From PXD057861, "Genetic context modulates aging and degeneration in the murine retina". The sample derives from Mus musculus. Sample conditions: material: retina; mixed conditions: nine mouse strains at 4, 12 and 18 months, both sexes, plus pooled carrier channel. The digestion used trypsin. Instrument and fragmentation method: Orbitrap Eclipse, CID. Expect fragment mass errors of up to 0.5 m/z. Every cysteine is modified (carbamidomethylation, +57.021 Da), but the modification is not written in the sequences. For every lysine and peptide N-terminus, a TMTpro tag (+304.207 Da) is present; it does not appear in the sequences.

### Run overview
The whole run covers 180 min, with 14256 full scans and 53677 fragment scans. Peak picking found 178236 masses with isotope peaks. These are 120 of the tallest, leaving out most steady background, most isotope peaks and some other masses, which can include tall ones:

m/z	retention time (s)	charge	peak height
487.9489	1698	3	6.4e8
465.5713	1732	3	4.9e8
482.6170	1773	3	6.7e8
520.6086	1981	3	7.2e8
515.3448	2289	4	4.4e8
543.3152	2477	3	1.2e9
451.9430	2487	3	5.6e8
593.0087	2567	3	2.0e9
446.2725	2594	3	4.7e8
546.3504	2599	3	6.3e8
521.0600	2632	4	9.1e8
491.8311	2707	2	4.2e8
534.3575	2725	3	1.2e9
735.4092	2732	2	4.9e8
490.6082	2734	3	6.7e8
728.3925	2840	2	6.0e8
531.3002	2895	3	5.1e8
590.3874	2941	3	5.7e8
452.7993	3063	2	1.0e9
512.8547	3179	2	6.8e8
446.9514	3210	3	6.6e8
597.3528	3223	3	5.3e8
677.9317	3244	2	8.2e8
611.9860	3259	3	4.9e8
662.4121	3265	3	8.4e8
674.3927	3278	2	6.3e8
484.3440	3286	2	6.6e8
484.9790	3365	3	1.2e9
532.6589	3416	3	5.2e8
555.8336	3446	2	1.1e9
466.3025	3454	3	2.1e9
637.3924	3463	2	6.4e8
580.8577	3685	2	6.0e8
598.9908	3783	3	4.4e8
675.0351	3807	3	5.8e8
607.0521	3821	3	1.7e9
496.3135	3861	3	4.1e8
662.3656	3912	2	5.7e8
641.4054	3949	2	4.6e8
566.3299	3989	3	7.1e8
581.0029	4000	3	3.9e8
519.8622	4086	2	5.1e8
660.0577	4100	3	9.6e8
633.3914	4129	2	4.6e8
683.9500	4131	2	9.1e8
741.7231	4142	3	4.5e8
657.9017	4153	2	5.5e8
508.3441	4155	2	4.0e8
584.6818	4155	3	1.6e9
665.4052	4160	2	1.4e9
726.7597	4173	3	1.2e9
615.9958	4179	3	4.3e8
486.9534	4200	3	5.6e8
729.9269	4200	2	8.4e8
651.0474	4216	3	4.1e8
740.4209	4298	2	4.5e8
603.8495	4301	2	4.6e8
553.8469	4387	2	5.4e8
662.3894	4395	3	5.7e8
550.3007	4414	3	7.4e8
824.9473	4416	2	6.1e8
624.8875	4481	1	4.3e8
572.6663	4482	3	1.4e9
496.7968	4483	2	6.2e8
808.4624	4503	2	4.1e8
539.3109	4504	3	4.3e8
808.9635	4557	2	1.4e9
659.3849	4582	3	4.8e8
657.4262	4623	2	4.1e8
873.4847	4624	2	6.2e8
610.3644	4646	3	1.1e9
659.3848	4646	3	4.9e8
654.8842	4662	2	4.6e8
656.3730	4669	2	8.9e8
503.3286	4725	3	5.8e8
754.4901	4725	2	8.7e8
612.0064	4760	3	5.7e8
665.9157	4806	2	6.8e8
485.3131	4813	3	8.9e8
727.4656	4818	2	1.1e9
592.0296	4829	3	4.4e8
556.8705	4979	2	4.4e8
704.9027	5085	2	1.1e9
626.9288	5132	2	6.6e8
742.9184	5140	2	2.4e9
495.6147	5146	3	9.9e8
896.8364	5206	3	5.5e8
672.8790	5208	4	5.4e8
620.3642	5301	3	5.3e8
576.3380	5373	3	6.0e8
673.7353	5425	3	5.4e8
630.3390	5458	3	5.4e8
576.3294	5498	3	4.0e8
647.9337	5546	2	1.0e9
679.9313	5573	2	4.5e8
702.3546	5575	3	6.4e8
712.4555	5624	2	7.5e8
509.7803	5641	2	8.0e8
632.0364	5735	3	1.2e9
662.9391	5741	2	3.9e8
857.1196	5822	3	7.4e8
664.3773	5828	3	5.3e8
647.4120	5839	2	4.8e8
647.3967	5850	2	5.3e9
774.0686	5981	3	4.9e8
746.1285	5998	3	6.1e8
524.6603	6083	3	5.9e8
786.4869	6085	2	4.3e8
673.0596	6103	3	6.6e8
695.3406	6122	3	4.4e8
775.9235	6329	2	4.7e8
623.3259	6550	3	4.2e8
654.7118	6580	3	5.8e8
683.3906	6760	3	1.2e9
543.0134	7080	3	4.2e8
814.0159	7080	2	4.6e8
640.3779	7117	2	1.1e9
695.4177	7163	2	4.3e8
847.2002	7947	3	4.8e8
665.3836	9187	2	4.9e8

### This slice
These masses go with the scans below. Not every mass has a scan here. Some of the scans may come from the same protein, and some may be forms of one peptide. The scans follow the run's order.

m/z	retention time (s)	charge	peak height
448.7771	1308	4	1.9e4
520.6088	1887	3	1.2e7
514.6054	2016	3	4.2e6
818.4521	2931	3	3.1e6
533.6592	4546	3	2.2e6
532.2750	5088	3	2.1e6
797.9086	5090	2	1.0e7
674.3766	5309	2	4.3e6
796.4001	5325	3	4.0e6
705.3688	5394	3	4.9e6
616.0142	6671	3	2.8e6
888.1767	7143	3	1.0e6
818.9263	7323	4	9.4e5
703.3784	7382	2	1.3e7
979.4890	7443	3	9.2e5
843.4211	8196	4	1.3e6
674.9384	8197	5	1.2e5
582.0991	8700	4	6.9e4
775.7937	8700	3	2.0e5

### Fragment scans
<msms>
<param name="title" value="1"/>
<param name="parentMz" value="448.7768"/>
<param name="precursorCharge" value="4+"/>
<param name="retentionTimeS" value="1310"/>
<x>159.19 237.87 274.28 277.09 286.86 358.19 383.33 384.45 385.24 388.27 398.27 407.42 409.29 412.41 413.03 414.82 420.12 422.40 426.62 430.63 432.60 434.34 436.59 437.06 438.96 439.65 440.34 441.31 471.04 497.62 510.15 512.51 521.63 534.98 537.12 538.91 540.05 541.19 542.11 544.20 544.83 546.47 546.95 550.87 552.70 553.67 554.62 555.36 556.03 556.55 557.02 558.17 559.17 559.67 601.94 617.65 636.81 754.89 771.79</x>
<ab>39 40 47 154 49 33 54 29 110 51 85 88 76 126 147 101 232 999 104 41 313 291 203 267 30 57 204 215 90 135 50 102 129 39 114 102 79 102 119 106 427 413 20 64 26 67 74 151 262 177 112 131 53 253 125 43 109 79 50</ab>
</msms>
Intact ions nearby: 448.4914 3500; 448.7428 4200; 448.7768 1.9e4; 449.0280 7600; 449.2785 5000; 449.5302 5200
Sequence: unidentified

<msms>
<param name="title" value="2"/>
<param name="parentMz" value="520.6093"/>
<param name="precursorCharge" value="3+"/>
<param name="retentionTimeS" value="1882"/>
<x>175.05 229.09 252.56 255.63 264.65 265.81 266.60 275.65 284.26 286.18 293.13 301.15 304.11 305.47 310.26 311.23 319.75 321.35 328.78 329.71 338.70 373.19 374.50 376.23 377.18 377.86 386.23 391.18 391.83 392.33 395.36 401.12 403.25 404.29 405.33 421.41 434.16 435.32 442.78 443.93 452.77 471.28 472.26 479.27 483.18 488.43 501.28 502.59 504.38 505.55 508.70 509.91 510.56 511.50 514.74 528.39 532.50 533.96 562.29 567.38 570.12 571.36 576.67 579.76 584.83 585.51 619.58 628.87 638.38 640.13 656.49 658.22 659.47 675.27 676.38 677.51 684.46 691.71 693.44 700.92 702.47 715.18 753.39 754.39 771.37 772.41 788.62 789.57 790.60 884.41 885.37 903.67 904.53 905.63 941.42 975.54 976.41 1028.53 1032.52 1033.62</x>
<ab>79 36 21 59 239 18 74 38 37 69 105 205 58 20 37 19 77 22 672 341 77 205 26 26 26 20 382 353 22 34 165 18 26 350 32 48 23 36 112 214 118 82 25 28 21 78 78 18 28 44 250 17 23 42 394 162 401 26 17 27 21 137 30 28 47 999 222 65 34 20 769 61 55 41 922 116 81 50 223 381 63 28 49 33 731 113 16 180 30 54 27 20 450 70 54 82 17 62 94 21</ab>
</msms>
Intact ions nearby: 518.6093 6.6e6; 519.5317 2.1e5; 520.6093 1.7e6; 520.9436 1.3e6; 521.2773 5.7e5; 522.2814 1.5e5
Sequence: VQSGLDAGHSER
ID confidence: near certain, 99%
From: Alpha-crystallin A chain (Cryaa, P24622)
Assignments: 585.51: b(9)++ or y(5), 676.38: b(4), 656.49: y(6), 771.37: y(7), 328.78: y(6)++, 904.53: b(6), 532.50: b(2), 386.23: y(7)++, 391.18: y(3), 404.29: b(1), 264.65: y(4)++, 693.44: b(11)++, 619.58: b(3), 443.93: b(6)-H2O++, 373.19: y(3)-H2O, 789.57: b(5), 395.36: b(5)++, 528.39: y(4), 452.77: b(6)++, 677.51: b(4) 13C, 772.41: y(7) 13C, 442.78: y(8)++, 293.13: y(5)++, 1032.52: b(8), 471.28: y(9)++, 975.54: b(7), 684.46: b(11)-H2O++, 175.05: y(1), 905.63: b(6) 13C, 1028.53: y(10), 304.11: y(2), 659.47: b(4)-NH3, 884.41: y(8), 941.42: y(9), 405.33: b(1) 13C, 790.60: b(5) 13C, 504.38: a(2), 567.38: y(5)-H2O, 885.37: y(8) 13C, 1033.62: b(8) 13C, 976.41: b(7) 13C

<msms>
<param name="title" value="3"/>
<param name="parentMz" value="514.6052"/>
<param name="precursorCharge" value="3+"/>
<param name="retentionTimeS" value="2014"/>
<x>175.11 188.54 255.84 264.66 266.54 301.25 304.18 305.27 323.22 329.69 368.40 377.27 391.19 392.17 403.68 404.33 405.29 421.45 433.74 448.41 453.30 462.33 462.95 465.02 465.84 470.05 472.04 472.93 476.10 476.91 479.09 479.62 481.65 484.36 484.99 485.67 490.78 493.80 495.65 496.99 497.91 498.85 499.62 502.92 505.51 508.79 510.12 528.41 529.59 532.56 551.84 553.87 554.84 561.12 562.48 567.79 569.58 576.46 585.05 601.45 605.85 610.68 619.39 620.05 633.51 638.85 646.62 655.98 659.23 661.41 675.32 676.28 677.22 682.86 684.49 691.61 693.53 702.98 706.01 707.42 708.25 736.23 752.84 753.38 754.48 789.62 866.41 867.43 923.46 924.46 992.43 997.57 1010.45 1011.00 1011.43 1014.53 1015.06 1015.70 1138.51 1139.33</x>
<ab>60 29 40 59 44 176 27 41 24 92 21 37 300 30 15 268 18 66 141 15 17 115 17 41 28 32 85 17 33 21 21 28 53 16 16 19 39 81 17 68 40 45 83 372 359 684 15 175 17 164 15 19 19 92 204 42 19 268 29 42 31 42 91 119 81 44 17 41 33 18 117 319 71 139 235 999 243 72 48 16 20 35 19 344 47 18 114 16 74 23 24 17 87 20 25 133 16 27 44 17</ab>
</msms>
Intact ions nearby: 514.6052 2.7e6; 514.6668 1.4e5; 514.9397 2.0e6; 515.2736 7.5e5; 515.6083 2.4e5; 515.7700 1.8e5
Against scan 2, the neutral mass is about 18.01 Da lighter. Recurring here: scan 2's b(1), b(3), b(4), y(1), y(2), y(3), y(4) and y(4)++. Moved by the same mass, divided by the ion's charge: scan 2's b(8) to 1014.53, b(11)++ to 684.49, y(7) to 753.38, y(7)++ to 377.27, y(8) to 866.41.
Sequence: VQSGLD(-h2o)AGHSER
ID confidence: very likely, 90%
From: Alpha-crystallin A chain (Cryaa, P24622)
Assignments: 508.79: precursor-H2O+++, 505.51: y(10)++, 753.38: y(7), 676.28: b(4), 391.19: y(3), 576.46: b(9)++, 404.33: b(1), 684.49: b(11)++, 528.41: y(4), 433.74: y(8)++, 1014.53: b(8), 620.05: b(10)++, 675.32: b(11)-H2O++, 462.33: y(9)++, 866.41: y(8), 619.39: b(3), 1010.45: y(10), 923.46: y(9), 677.22: b(4) 13C, 175.11: y(1), 264.66: y(4)++, 754.48: y(7) 13C, 1138.51: y(11), 601.45: b(3)-H2O, 377.27: y(7)++, 392.17: y(3) 13C, 304.18: y(2), 992.43: y(10)-H2O, 924.46: y(9) 13C, 405.29: b(1) 13C, 529.59: y(4) 13C, 1139.33: y(11) 13C, 867.43: y(8) 13C

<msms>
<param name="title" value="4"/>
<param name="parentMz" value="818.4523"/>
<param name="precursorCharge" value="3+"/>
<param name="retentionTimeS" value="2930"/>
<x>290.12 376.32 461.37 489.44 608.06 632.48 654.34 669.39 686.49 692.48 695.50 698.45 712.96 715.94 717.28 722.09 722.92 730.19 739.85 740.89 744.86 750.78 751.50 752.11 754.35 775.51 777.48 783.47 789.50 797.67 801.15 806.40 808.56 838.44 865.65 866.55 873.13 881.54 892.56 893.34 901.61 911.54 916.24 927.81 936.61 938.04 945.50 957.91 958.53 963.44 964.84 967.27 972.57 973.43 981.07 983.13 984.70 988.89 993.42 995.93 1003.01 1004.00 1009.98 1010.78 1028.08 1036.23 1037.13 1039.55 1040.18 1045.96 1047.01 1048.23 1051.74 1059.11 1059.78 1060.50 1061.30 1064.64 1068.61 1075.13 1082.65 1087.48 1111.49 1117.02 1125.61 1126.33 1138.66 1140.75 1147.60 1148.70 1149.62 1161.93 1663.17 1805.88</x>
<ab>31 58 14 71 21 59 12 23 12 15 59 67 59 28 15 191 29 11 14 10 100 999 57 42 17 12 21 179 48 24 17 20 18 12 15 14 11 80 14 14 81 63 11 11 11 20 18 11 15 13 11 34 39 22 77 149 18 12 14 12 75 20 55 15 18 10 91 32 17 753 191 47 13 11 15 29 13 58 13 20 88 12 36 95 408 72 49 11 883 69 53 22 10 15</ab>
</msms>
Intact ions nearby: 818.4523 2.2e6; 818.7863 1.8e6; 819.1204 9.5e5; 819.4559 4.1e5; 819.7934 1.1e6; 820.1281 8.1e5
Sequence: not identified

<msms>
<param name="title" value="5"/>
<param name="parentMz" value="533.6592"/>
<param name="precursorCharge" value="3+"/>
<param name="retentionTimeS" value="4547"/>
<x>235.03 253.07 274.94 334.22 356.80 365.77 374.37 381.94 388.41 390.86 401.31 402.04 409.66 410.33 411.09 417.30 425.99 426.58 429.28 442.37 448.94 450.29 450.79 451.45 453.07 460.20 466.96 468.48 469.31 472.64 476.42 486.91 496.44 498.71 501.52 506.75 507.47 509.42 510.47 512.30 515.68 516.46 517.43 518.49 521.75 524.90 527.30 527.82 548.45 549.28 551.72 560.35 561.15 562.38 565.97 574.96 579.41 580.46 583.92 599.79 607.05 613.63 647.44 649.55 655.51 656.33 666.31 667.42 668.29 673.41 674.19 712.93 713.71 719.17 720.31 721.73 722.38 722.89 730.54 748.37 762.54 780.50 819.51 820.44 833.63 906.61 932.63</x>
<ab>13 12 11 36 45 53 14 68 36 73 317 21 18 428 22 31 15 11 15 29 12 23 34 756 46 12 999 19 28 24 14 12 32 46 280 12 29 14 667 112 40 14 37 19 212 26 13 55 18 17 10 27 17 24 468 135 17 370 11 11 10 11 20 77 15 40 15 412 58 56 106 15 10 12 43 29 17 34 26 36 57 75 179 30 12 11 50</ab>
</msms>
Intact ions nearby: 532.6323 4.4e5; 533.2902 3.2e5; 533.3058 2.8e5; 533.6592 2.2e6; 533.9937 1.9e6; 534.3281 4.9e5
Sequence: AALSTALSEK
ID confidence: near certain, 99%
From: Prelamin-A/C (Lmna, P48678)
Assignments: 466.96: b(7)++, 451.45: y(1), 510.47: b(8)++, 565.97: b(9)-H2O++, 410.33: b(6)++, 667.42: y(3), 580.46: y(2), 401.31: b(6)-H2O++, 501.52: b(8)-H2O++, 819.51: b(6), 574.96: b(9)++, 780.50: y(4), 668.29: y(3) 13C, 762.54: y(4)-H2O, 932.63: b(7), 820.44: b(6) 13C, 560.35: b(3), 562.38: y(2)-H2O, 647.44: b(4)

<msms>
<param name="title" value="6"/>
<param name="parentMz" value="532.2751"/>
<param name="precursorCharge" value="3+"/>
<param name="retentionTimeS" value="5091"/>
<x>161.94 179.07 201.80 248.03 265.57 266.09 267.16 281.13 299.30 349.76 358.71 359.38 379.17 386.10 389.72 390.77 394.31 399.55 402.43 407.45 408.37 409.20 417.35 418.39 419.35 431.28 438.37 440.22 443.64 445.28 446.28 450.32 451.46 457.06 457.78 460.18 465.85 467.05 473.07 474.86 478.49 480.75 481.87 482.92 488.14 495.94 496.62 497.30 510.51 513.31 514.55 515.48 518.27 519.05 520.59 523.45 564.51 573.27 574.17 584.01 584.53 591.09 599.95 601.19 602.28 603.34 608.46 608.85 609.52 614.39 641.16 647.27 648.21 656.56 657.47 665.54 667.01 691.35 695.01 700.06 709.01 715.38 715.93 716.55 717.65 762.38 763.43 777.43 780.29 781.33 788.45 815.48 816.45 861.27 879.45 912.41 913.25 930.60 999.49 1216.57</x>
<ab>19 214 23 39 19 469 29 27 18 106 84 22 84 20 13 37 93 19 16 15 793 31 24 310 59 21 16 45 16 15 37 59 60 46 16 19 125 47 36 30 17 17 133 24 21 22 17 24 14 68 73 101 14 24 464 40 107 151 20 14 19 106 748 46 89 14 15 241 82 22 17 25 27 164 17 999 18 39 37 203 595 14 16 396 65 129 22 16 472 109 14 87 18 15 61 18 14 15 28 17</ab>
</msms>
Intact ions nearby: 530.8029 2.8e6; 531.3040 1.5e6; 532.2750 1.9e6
Sequence: LPSNVDQSALSC
ID confidence: near certain, 99%
From: Alpha-crystallin A chain (Cryaa, P24622)
Assignments: 665.54: b(10)++, 408.37: b(5)++, 599.95: b(9)-H2O++, 709.01: b(11)++, 780.29: y(7), 266.09: y(2), 716.55: b(4), 418.39: b(1), 608.85: b(9)++, 179.07: y(1), 700.06: b(11)-H2O++, 656.56: b(10)-H2O++, 573.27: b(8)++, 762.38: y(7)-H2O, 465.85: b(6)++, 781.33: y(7) 13C, 564.51: b(8)-H2O++, 515.48: b(2), 602.28: b(3), 815.48: b(5), 379.17: y(3), 358.71: b(4)++, 717.65: b(4) 13C, 879.45: y(8), 450.32: y(4), 419.35: b(1) 13C, 248.03: y(2)-H2O, 647.27: y(6)-H2O, 763.43: y(7)-H2O 13C, 816.45: b(5) 13C, 603.34: b(3) 13C

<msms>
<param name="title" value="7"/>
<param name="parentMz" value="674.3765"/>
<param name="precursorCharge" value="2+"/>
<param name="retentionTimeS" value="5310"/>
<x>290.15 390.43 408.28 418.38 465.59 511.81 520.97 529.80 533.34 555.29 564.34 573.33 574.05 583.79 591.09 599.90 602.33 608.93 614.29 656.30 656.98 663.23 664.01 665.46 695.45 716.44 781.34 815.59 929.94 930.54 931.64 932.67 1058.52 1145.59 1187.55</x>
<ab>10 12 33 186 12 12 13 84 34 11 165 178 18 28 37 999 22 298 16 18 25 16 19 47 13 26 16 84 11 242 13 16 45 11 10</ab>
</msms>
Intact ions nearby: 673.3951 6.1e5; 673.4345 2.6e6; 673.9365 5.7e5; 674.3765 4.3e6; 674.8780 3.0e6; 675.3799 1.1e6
Compared with scan 6, this peptide measures about 247.07 Da lighter. The peaks in common include that scan's b(3), b(4) and b(5). Moved by the same mass: that scan's y(7) to 533.34 (y(5) here).
Sequence: LPSNVDQSAL
ID confidence: near certain, 99%
From: Alpha-crystallin A chain (Cryaa, P24622)
Assignments: 930.54: y(9) or b(6), 418.38: b(1) or y(4), 815.59: b(5), 665.46: precursor-H2O++, 1058.52: b(7), 533.34: y(5), 716.44: b(4), 602.33: b(3)

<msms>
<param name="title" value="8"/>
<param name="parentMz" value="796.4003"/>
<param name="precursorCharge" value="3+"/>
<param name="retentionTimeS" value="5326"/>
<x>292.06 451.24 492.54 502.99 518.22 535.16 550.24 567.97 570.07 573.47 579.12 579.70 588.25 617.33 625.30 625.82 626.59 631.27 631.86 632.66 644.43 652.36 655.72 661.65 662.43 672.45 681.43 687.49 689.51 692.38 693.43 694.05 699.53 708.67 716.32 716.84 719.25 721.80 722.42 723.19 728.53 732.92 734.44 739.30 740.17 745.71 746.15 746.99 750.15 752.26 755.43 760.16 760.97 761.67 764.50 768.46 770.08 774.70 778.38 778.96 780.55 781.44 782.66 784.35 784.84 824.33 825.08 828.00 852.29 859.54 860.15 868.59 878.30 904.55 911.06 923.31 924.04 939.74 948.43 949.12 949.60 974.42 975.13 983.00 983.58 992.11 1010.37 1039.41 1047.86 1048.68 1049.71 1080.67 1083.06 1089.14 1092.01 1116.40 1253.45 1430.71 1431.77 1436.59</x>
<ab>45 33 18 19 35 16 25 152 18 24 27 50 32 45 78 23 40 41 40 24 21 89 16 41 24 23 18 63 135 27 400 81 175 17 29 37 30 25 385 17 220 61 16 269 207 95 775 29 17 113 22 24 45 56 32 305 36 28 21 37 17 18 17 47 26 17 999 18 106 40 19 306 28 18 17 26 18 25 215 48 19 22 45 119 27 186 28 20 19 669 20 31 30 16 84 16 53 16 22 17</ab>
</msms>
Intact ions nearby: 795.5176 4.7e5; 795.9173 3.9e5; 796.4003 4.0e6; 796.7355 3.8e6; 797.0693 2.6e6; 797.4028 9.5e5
Sequence: YRLPSNVDQSALSCSLSAD
ID confidence: near certain, 99%
From: Alpha-crystallin A chain (Cryaa, P24622)
Assignments: 825.08: b(12)++, 1048.68: b(16)++, 868.59: b(13)++, 768.46: b(11)++, 739.30: y(7), 948.43: b(14)++, 992.11: b(15)++, 567.97: b(7)++, 689.51: b(9)++, 983.00: b(15)-H2O++, 852.29: y(8), 652.36: y(6), 1092.01: b(17)++, 732.92: b(10)++, 1253.45: y(12), 292.06: y(3), 1010.37: y(10), 923.31: y(9)

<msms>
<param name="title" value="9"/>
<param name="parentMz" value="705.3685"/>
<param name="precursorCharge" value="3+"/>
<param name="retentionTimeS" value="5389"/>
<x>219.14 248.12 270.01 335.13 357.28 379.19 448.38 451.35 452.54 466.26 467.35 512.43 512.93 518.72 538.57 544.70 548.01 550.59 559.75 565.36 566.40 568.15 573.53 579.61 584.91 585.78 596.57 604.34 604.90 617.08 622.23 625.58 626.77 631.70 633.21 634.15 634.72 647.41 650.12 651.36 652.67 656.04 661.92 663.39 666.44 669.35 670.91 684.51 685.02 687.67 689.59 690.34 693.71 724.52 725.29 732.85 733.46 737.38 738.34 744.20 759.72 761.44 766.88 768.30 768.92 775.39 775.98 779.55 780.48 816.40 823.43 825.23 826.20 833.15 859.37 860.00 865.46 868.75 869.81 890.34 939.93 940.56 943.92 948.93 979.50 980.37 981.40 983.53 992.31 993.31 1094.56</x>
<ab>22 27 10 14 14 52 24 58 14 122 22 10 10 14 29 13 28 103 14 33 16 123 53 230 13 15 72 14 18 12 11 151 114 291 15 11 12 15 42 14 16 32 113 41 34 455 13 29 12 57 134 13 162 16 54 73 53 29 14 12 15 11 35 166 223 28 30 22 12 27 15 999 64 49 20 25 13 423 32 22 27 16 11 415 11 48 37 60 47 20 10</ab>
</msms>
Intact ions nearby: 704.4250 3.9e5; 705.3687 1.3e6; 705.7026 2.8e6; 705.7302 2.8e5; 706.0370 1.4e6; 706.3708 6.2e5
Relative to scan 8, this peptide measures about 273.10 Da lighter. Shared peaks include scan 8's b(7)++, b(9)++, b(10)++, b(11)++, b(12)++, b(13)++ and b(14)++. Moved by the same mass: that scan's y(6) to 379.19 (y(3) here), y(7) to 466.26 (y(4) here), y(12) to 980.37 (y(9) here).
Sequence: YRLPSNVDQSALSCSL
ID confidence: near certain, 99%
From: Alpha-crystallin A chain (Cryaa, P24622)
Assignments: 825.23: b(12)++, 868.75: b(13)++, 948.93: b(14)++, 768.30: b(11)++, 625.58: b(8)++, 689.59: b(9)++, 568.15: b(7)++, 466.26: y(4), 732.85: b(10)++, 379.19: y(3), 980.37: y(9), 981.40: y(9) 13C, 219.14: y(2), 467.35: y(4) 13C

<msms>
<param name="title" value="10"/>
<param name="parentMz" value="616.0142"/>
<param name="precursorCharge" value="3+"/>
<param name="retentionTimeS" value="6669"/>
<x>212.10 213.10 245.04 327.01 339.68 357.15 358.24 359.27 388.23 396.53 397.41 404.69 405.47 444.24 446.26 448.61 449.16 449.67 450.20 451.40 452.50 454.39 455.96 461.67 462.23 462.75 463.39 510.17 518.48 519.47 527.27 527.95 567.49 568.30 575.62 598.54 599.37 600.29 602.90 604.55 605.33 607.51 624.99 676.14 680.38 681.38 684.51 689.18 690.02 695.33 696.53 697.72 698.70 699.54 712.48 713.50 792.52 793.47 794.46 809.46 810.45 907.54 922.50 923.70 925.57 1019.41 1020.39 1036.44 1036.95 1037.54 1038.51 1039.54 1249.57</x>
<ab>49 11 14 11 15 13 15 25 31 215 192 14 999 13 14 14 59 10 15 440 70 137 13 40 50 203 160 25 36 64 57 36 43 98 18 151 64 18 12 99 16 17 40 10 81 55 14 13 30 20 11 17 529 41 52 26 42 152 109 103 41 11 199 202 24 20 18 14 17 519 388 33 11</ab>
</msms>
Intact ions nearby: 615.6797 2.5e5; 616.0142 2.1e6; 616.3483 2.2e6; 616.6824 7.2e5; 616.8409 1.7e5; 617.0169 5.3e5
Sequence: LDFIEDPNFK
ID confidence: near certain, 99%
From: Voltage-dependent calcium channel subunit alpha-2/delta-2 (Cacna2d2, Q6PHS9)
Assignments: 405.47: y(4)++, 698.70: b(9)++, 1037.54: b(6), 451.40: y(1), 1038.51: b(6) 13C, 462.75: y(5)++, 922.50: b(5), 793.47: b(4), 598.54: y(2), 809.46: y(4), 680.38: b(3), 452.50: y(1) 13C, 519.47: b(6)++, 599.37: y(2) 13C, 527.27: y(6)++, 712.48: y(3), 792.52: y(4)-NH3, 810.45: y(4) 13C, 461.67: b(5)++, 624.99: b(8)++, 713.50: y(3) 13C, 510.17: b(6)-H2O++

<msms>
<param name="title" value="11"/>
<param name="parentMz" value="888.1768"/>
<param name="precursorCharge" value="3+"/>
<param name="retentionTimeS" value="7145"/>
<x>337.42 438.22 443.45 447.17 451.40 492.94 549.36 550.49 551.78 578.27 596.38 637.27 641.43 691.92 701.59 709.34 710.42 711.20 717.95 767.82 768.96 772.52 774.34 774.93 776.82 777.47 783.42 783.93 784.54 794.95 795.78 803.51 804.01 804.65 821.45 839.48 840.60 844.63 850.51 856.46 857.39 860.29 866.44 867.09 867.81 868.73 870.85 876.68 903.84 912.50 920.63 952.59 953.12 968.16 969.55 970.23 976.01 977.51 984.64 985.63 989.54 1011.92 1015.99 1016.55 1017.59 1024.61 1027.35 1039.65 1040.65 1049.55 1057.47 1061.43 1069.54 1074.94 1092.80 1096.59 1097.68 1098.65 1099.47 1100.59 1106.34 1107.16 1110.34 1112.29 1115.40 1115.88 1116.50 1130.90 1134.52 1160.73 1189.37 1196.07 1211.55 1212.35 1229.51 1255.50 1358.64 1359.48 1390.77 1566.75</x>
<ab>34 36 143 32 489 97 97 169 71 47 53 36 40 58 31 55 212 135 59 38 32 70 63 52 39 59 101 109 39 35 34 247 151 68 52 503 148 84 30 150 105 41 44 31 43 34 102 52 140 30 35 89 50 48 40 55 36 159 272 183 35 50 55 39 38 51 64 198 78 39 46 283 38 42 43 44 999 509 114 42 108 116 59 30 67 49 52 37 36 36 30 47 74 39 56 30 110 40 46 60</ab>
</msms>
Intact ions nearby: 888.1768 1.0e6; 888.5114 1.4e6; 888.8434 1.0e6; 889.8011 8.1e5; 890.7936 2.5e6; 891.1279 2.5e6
Sequence: AAGPGNLVLPGSLTASLECVK
ID confidence: near certain, 99%
From: APC membrane recruitment protein 2 (Amer2, Q8CCJ4)
Assignments: 1097.68: b(9), 1098.65: b(9) 13C, 839.48: y(4), 451.40: y(1), 984.64: b(8), 803.51: b(15)-H2O++, 710.42: y(3), 1039.65: y(6), 985.63: b(8) 13C, 550.49: y(2), 977.51: b(18)++, 856.46: b(16)++, 840.60: y(4) 13C, 443.45: b(7)++, 903.84: b(17)-H2O++, 783.93: y(12)++, 492.94: b(8)++, 549.36: b(9)++, 952.59: y(5), 1040.65: y(6) 13C, 772.52: b(6)

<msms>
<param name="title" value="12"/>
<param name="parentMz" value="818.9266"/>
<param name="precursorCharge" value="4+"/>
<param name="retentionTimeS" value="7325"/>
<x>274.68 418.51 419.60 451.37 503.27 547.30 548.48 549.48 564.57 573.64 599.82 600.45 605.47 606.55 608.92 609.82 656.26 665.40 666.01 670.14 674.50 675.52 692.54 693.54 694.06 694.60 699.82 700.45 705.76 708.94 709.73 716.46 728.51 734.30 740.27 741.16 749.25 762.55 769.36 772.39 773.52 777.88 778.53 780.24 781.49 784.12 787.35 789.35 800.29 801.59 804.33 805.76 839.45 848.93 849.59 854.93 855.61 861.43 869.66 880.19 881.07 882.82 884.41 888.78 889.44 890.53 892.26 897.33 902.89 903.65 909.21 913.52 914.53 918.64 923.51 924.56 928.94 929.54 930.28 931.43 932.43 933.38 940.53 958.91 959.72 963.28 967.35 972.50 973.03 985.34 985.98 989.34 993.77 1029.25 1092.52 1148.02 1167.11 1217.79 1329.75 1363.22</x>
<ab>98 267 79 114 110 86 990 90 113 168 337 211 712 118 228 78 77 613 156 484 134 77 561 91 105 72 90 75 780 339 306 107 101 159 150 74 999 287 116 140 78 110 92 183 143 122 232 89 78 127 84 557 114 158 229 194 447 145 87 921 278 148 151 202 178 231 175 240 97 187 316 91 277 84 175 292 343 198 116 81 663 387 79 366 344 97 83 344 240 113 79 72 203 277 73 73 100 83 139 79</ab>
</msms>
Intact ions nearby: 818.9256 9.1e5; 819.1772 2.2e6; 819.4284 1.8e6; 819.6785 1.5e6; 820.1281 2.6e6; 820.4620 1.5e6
Sequence: LPSNVDQSALSCSLSAD(-h2o)GMLTFSGPK
ID confidence: toss-up, 50%
Alternatives: LPSNVDQSALSCSLS(-h2o)ADGMLTFSGPK - long shot, 20%; LPSNVDQSALSCS(-h2o)LSADGMLTFSGPK - long shot, 10%
The peaks do not settle the modification site.
From: Alpha-crystallin A chain (Cryaa, P24622), if the peptide is right
Assignments (best match): 749.25: y(12)++, 548.48: y(2), 880.19: b(14)-H2O++, 705.76: y(11)++, 605.47: y(3), 932.43: b(15)++, 692.54: y(4), 805.76: y(13)++, 670.14: y(10)++, 972.50: y(16)++, 928.94: y(15)++, 1029.25: y(17)++, 418.51: b(1), 923.51: y(6)-NH3 or b(15)-H2O++, 848.93: y(14)++, 1329.75: b(10), 674.50: y(4)-H2O, 606.55: y(3) 13C, 451.37: y(1), 839.45: y(5), 716.46: b(4), 1167.11: b(20)++, 693.54: y(4) 13C, 913.52: b(6)-NH3, 549.48: y(2) 13C, 1217.79: b(21)++, 1363.22: b(24)++, 940.53: y(6), 419.60: b(1) 13C

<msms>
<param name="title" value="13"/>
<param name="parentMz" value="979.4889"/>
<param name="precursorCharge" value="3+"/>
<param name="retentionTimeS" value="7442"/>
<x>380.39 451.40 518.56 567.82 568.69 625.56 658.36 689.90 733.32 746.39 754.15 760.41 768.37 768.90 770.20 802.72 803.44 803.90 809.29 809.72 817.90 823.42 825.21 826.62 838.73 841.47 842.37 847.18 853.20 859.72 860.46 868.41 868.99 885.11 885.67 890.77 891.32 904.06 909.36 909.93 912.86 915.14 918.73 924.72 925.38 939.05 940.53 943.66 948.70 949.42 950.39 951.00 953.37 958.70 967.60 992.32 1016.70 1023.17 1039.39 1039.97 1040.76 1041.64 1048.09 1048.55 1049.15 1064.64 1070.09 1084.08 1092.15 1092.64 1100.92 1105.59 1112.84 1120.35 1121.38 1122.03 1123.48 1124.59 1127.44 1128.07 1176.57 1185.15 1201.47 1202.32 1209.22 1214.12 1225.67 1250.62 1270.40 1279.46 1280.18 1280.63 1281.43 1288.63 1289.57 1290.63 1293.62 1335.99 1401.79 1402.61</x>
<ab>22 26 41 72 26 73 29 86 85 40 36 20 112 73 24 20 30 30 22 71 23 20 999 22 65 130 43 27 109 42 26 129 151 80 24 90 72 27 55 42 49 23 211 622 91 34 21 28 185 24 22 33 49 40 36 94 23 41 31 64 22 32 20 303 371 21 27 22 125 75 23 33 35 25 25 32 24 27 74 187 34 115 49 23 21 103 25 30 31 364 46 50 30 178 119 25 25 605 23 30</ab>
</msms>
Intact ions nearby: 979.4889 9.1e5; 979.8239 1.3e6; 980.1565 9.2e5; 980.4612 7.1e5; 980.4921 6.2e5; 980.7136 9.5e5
Relative to scan 8, this peptide measures about 549.27 Da heavier. Recurring here: scan 8's b(10)++, b(11)++, b(12)++, b(13)++, b(14)++, b(15)++, b(16)++ and b(17)++. Moved by the same mass: that scan's y(3) to 841.47 (y(8) here), y(6) to 1201.47 (y(11) here), y(7) to 1288.63 (y(12) here), y(8) to 1401.79 (y(13) here).
Sequence: YRLPSNVDQSALSCSLSADGMLTF
ID confidence: near certain, 99%
From: Alpha-crystallin A chain (Cryaa, P24622)
Assignments: 825.21: b(12)++, 1335.99: b(22)++, 1279.46: b(21)++, 1048.55: b(16)++, 1128.07: b(18)++, 948.70: b(14)++, 1288.63: y(12), 841.47: y(8), 868.41: b(13)++, 1092.15: b(17)++, 1289.57: y(12) 13C, 1185.15: b(19)++, 768.37: b(11)++, 992.32: b(15)++, 733.32: b(10)++, 1201.47: y(11), 842.37: y(8) 13C, 1041.64: y(10), 1401.79: y(13), 1202.32: y(11) 13C

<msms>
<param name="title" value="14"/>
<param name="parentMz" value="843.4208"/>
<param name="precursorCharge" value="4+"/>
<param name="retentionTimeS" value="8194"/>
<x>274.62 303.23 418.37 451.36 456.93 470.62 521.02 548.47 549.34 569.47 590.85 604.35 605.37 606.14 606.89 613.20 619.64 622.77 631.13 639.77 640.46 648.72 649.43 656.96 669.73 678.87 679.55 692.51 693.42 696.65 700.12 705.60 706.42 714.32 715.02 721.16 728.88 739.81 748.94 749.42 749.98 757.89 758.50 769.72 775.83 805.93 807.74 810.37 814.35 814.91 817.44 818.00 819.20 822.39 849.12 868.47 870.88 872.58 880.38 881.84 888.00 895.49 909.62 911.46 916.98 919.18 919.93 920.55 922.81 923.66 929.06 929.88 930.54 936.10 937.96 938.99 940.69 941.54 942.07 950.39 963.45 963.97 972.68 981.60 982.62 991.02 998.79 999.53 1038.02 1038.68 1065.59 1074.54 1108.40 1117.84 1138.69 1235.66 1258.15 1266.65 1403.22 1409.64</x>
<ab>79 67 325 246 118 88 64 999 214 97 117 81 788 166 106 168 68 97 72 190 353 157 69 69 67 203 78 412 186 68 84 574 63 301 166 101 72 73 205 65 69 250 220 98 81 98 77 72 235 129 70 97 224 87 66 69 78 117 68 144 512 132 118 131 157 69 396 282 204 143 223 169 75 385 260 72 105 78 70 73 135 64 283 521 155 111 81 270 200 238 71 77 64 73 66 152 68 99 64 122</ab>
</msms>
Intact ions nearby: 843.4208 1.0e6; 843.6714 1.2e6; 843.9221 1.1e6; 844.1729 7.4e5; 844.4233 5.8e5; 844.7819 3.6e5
Sequence: LPS(ph)NVDQSALSCSLSADGMLTFSGPK
ID confidence: very likely, 90%
Alternatives: LPSNVDQS(ph)ALSCSLSADGMLTFSGPK - long shot, 5%
The peaks do not settle the modification site.
From: Alpha-crystallin A chain (Cryaa, P24622)
Assignments (best match): 548.47: y(2), 605.37: y(3), 705.60: b(10)++, 981.60: y(16)++, 692.51: y(4), 919.93: b(14)-H2O++, 418.37: b(1), 714.32: y(11)++, 972.68: b(15)++ or y(16)-H2O++, 937.96: y(15)++, 451.36: y(1), 814.35: y(13)++, 819.20: precursor-H3PO4++++, 929.06: b(14)++ or y(15)-H2O++, 549.34: y(2) 13C, 678.87: y(10)++, 1038.02: y(17)++, 693.42: y(4) 13C, 895.49: b(5), 872.58: b(13)++, 940.69: y(6), 1266.65: b(21)++, 941.54: y(6) 13C, 1065.59: b(17)++, 303.23: y(3)++, 849.12: y(14)-H2O++, 1138.69: b(7), 1403.22: b(24)-H2O++

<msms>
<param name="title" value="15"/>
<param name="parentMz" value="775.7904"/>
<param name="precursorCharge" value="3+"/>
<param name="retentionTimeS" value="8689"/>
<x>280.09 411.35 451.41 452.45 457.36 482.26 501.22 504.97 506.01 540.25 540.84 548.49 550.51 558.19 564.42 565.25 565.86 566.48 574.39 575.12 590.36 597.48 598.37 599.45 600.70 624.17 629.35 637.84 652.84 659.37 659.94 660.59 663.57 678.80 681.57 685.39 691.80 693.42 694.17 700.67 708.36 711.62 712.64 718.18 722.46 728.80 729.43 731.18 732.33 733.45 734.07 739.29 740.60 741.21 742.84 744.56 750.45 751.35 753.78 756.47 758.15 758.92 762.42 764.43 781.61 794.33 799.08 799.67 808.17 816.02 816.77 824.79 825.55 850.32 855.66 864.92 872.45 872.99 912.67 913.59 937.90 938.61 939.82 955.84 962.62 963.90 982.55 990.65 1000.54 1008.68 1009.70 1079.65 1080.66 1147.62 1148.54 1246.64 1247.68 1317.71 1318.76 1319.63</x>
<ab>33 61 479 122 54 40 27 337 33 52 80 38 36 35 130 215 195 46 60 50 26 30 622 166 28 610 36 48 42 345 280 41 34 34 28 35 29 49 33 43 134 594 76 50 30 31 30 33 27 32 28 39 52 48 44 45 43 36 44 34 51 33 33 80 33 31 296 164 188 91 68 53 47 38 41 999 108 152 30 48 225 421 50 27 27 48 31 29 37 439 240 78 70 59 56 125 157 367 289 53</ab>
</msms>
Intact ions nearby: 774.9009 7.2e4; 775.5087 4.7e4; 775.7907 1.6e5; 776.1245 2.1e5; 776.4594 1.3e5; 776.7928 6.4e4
Sequence: LFQGYSFVAPSILFK
ID confidence: near certain, 99%
From: Ribosomal protein S6 kinase alpha-5 (Rps6ka5, Q8C050)
Assignments: 864.92: b(13)++, 598.37: y(2), 624.17: b(8)++, 711.62: y(3), 451.41: y(1), 1008.68: y(6), 1317.71: b(9), 659.37: b(9)++, 504.97: y(6)++, 799.08: b(12)-H2O++, 1318.76: b(9) 13C, 1009.70: y(6) 13C, 937.90: b(14)++, 565.25: b(2) or b(7)-H2O++, 808.17: b(12)++ or y(12)-H2O++, 599.45: y(2) 13C, 708.36: b(10)++, 1246.64: b(8), 452.45: y(1) 13C, 872.45: y(13)-NH3++ or y(13)-H2O++, 1079.65: y(7), 712.64: y(3) 13C, 1147.62: b(7), 913.59: b(5), 750.45: b(4), 1000.54: b(6), 663.57: y(9)++, 982.55: b(6)-H2O, 990.65: y(6)-H2O

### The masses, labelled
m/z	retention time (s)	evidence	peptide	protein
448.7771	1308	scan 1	unassigned	-
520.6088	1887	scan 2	VQSGLDAGHSER	Cryaa
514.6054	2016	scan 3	VQSGLD(-h2o)AGHSER	Cryaa
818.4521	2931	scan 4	unassigned	-
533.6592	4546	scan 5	AALSTALSEK	Lmna
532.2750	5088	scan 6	LPSNVDQSALSC	Cryaa
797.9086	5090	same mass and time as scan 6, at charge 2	LPSNVDQSALSC	Cryaa
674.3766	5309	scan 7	LPSNVDQSAL	Cryaa
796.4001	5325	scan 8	YRLPSNVDQSALSCSLSAD	Cryaa
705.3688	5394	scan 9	YRLPSNVDQSALSCSL	Cryaa
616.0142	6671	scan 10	LDFIEDPNFK	Cacna2d2
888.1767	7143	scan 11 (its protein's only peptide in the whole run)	AAGPGNLVLPGSLTASLECVK	Amer2 (rests on one peptide)
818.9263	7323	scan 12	LPSNVDQSALSCSLSAD(-h2o)GMLTFSGPK (uncertain)	Cryaa, if the peptide is right
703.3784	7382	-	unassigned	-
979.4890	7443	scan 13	YRLPSNVDQSALSCSLSADGMLTF	Cryaa
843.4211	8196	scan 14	LPS(ph)NVDQSALSCSLSADGMLTFSGPK (site uncertain)	Cryaa
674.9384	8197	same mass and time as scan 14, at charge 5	LPS(ph)NVDQSALSCSLSADGMLTFSGPK (site uncertain)	Cryaa
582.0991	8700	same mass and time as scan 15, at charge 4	LFQGYSFVAPSILFK	Rps6ka5
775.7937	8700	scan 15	LFQGYSFVAPSILFK	Rps6ka5

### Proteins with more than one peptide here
- Scans 2, 3, 6, 7, 8, 9, 13 and 14: 7 peptides of Alpha-crystallin A chain (Cryaa, P24622). These scans cover residues 141-180 of its 196 residues. Scan 12 may belong here too.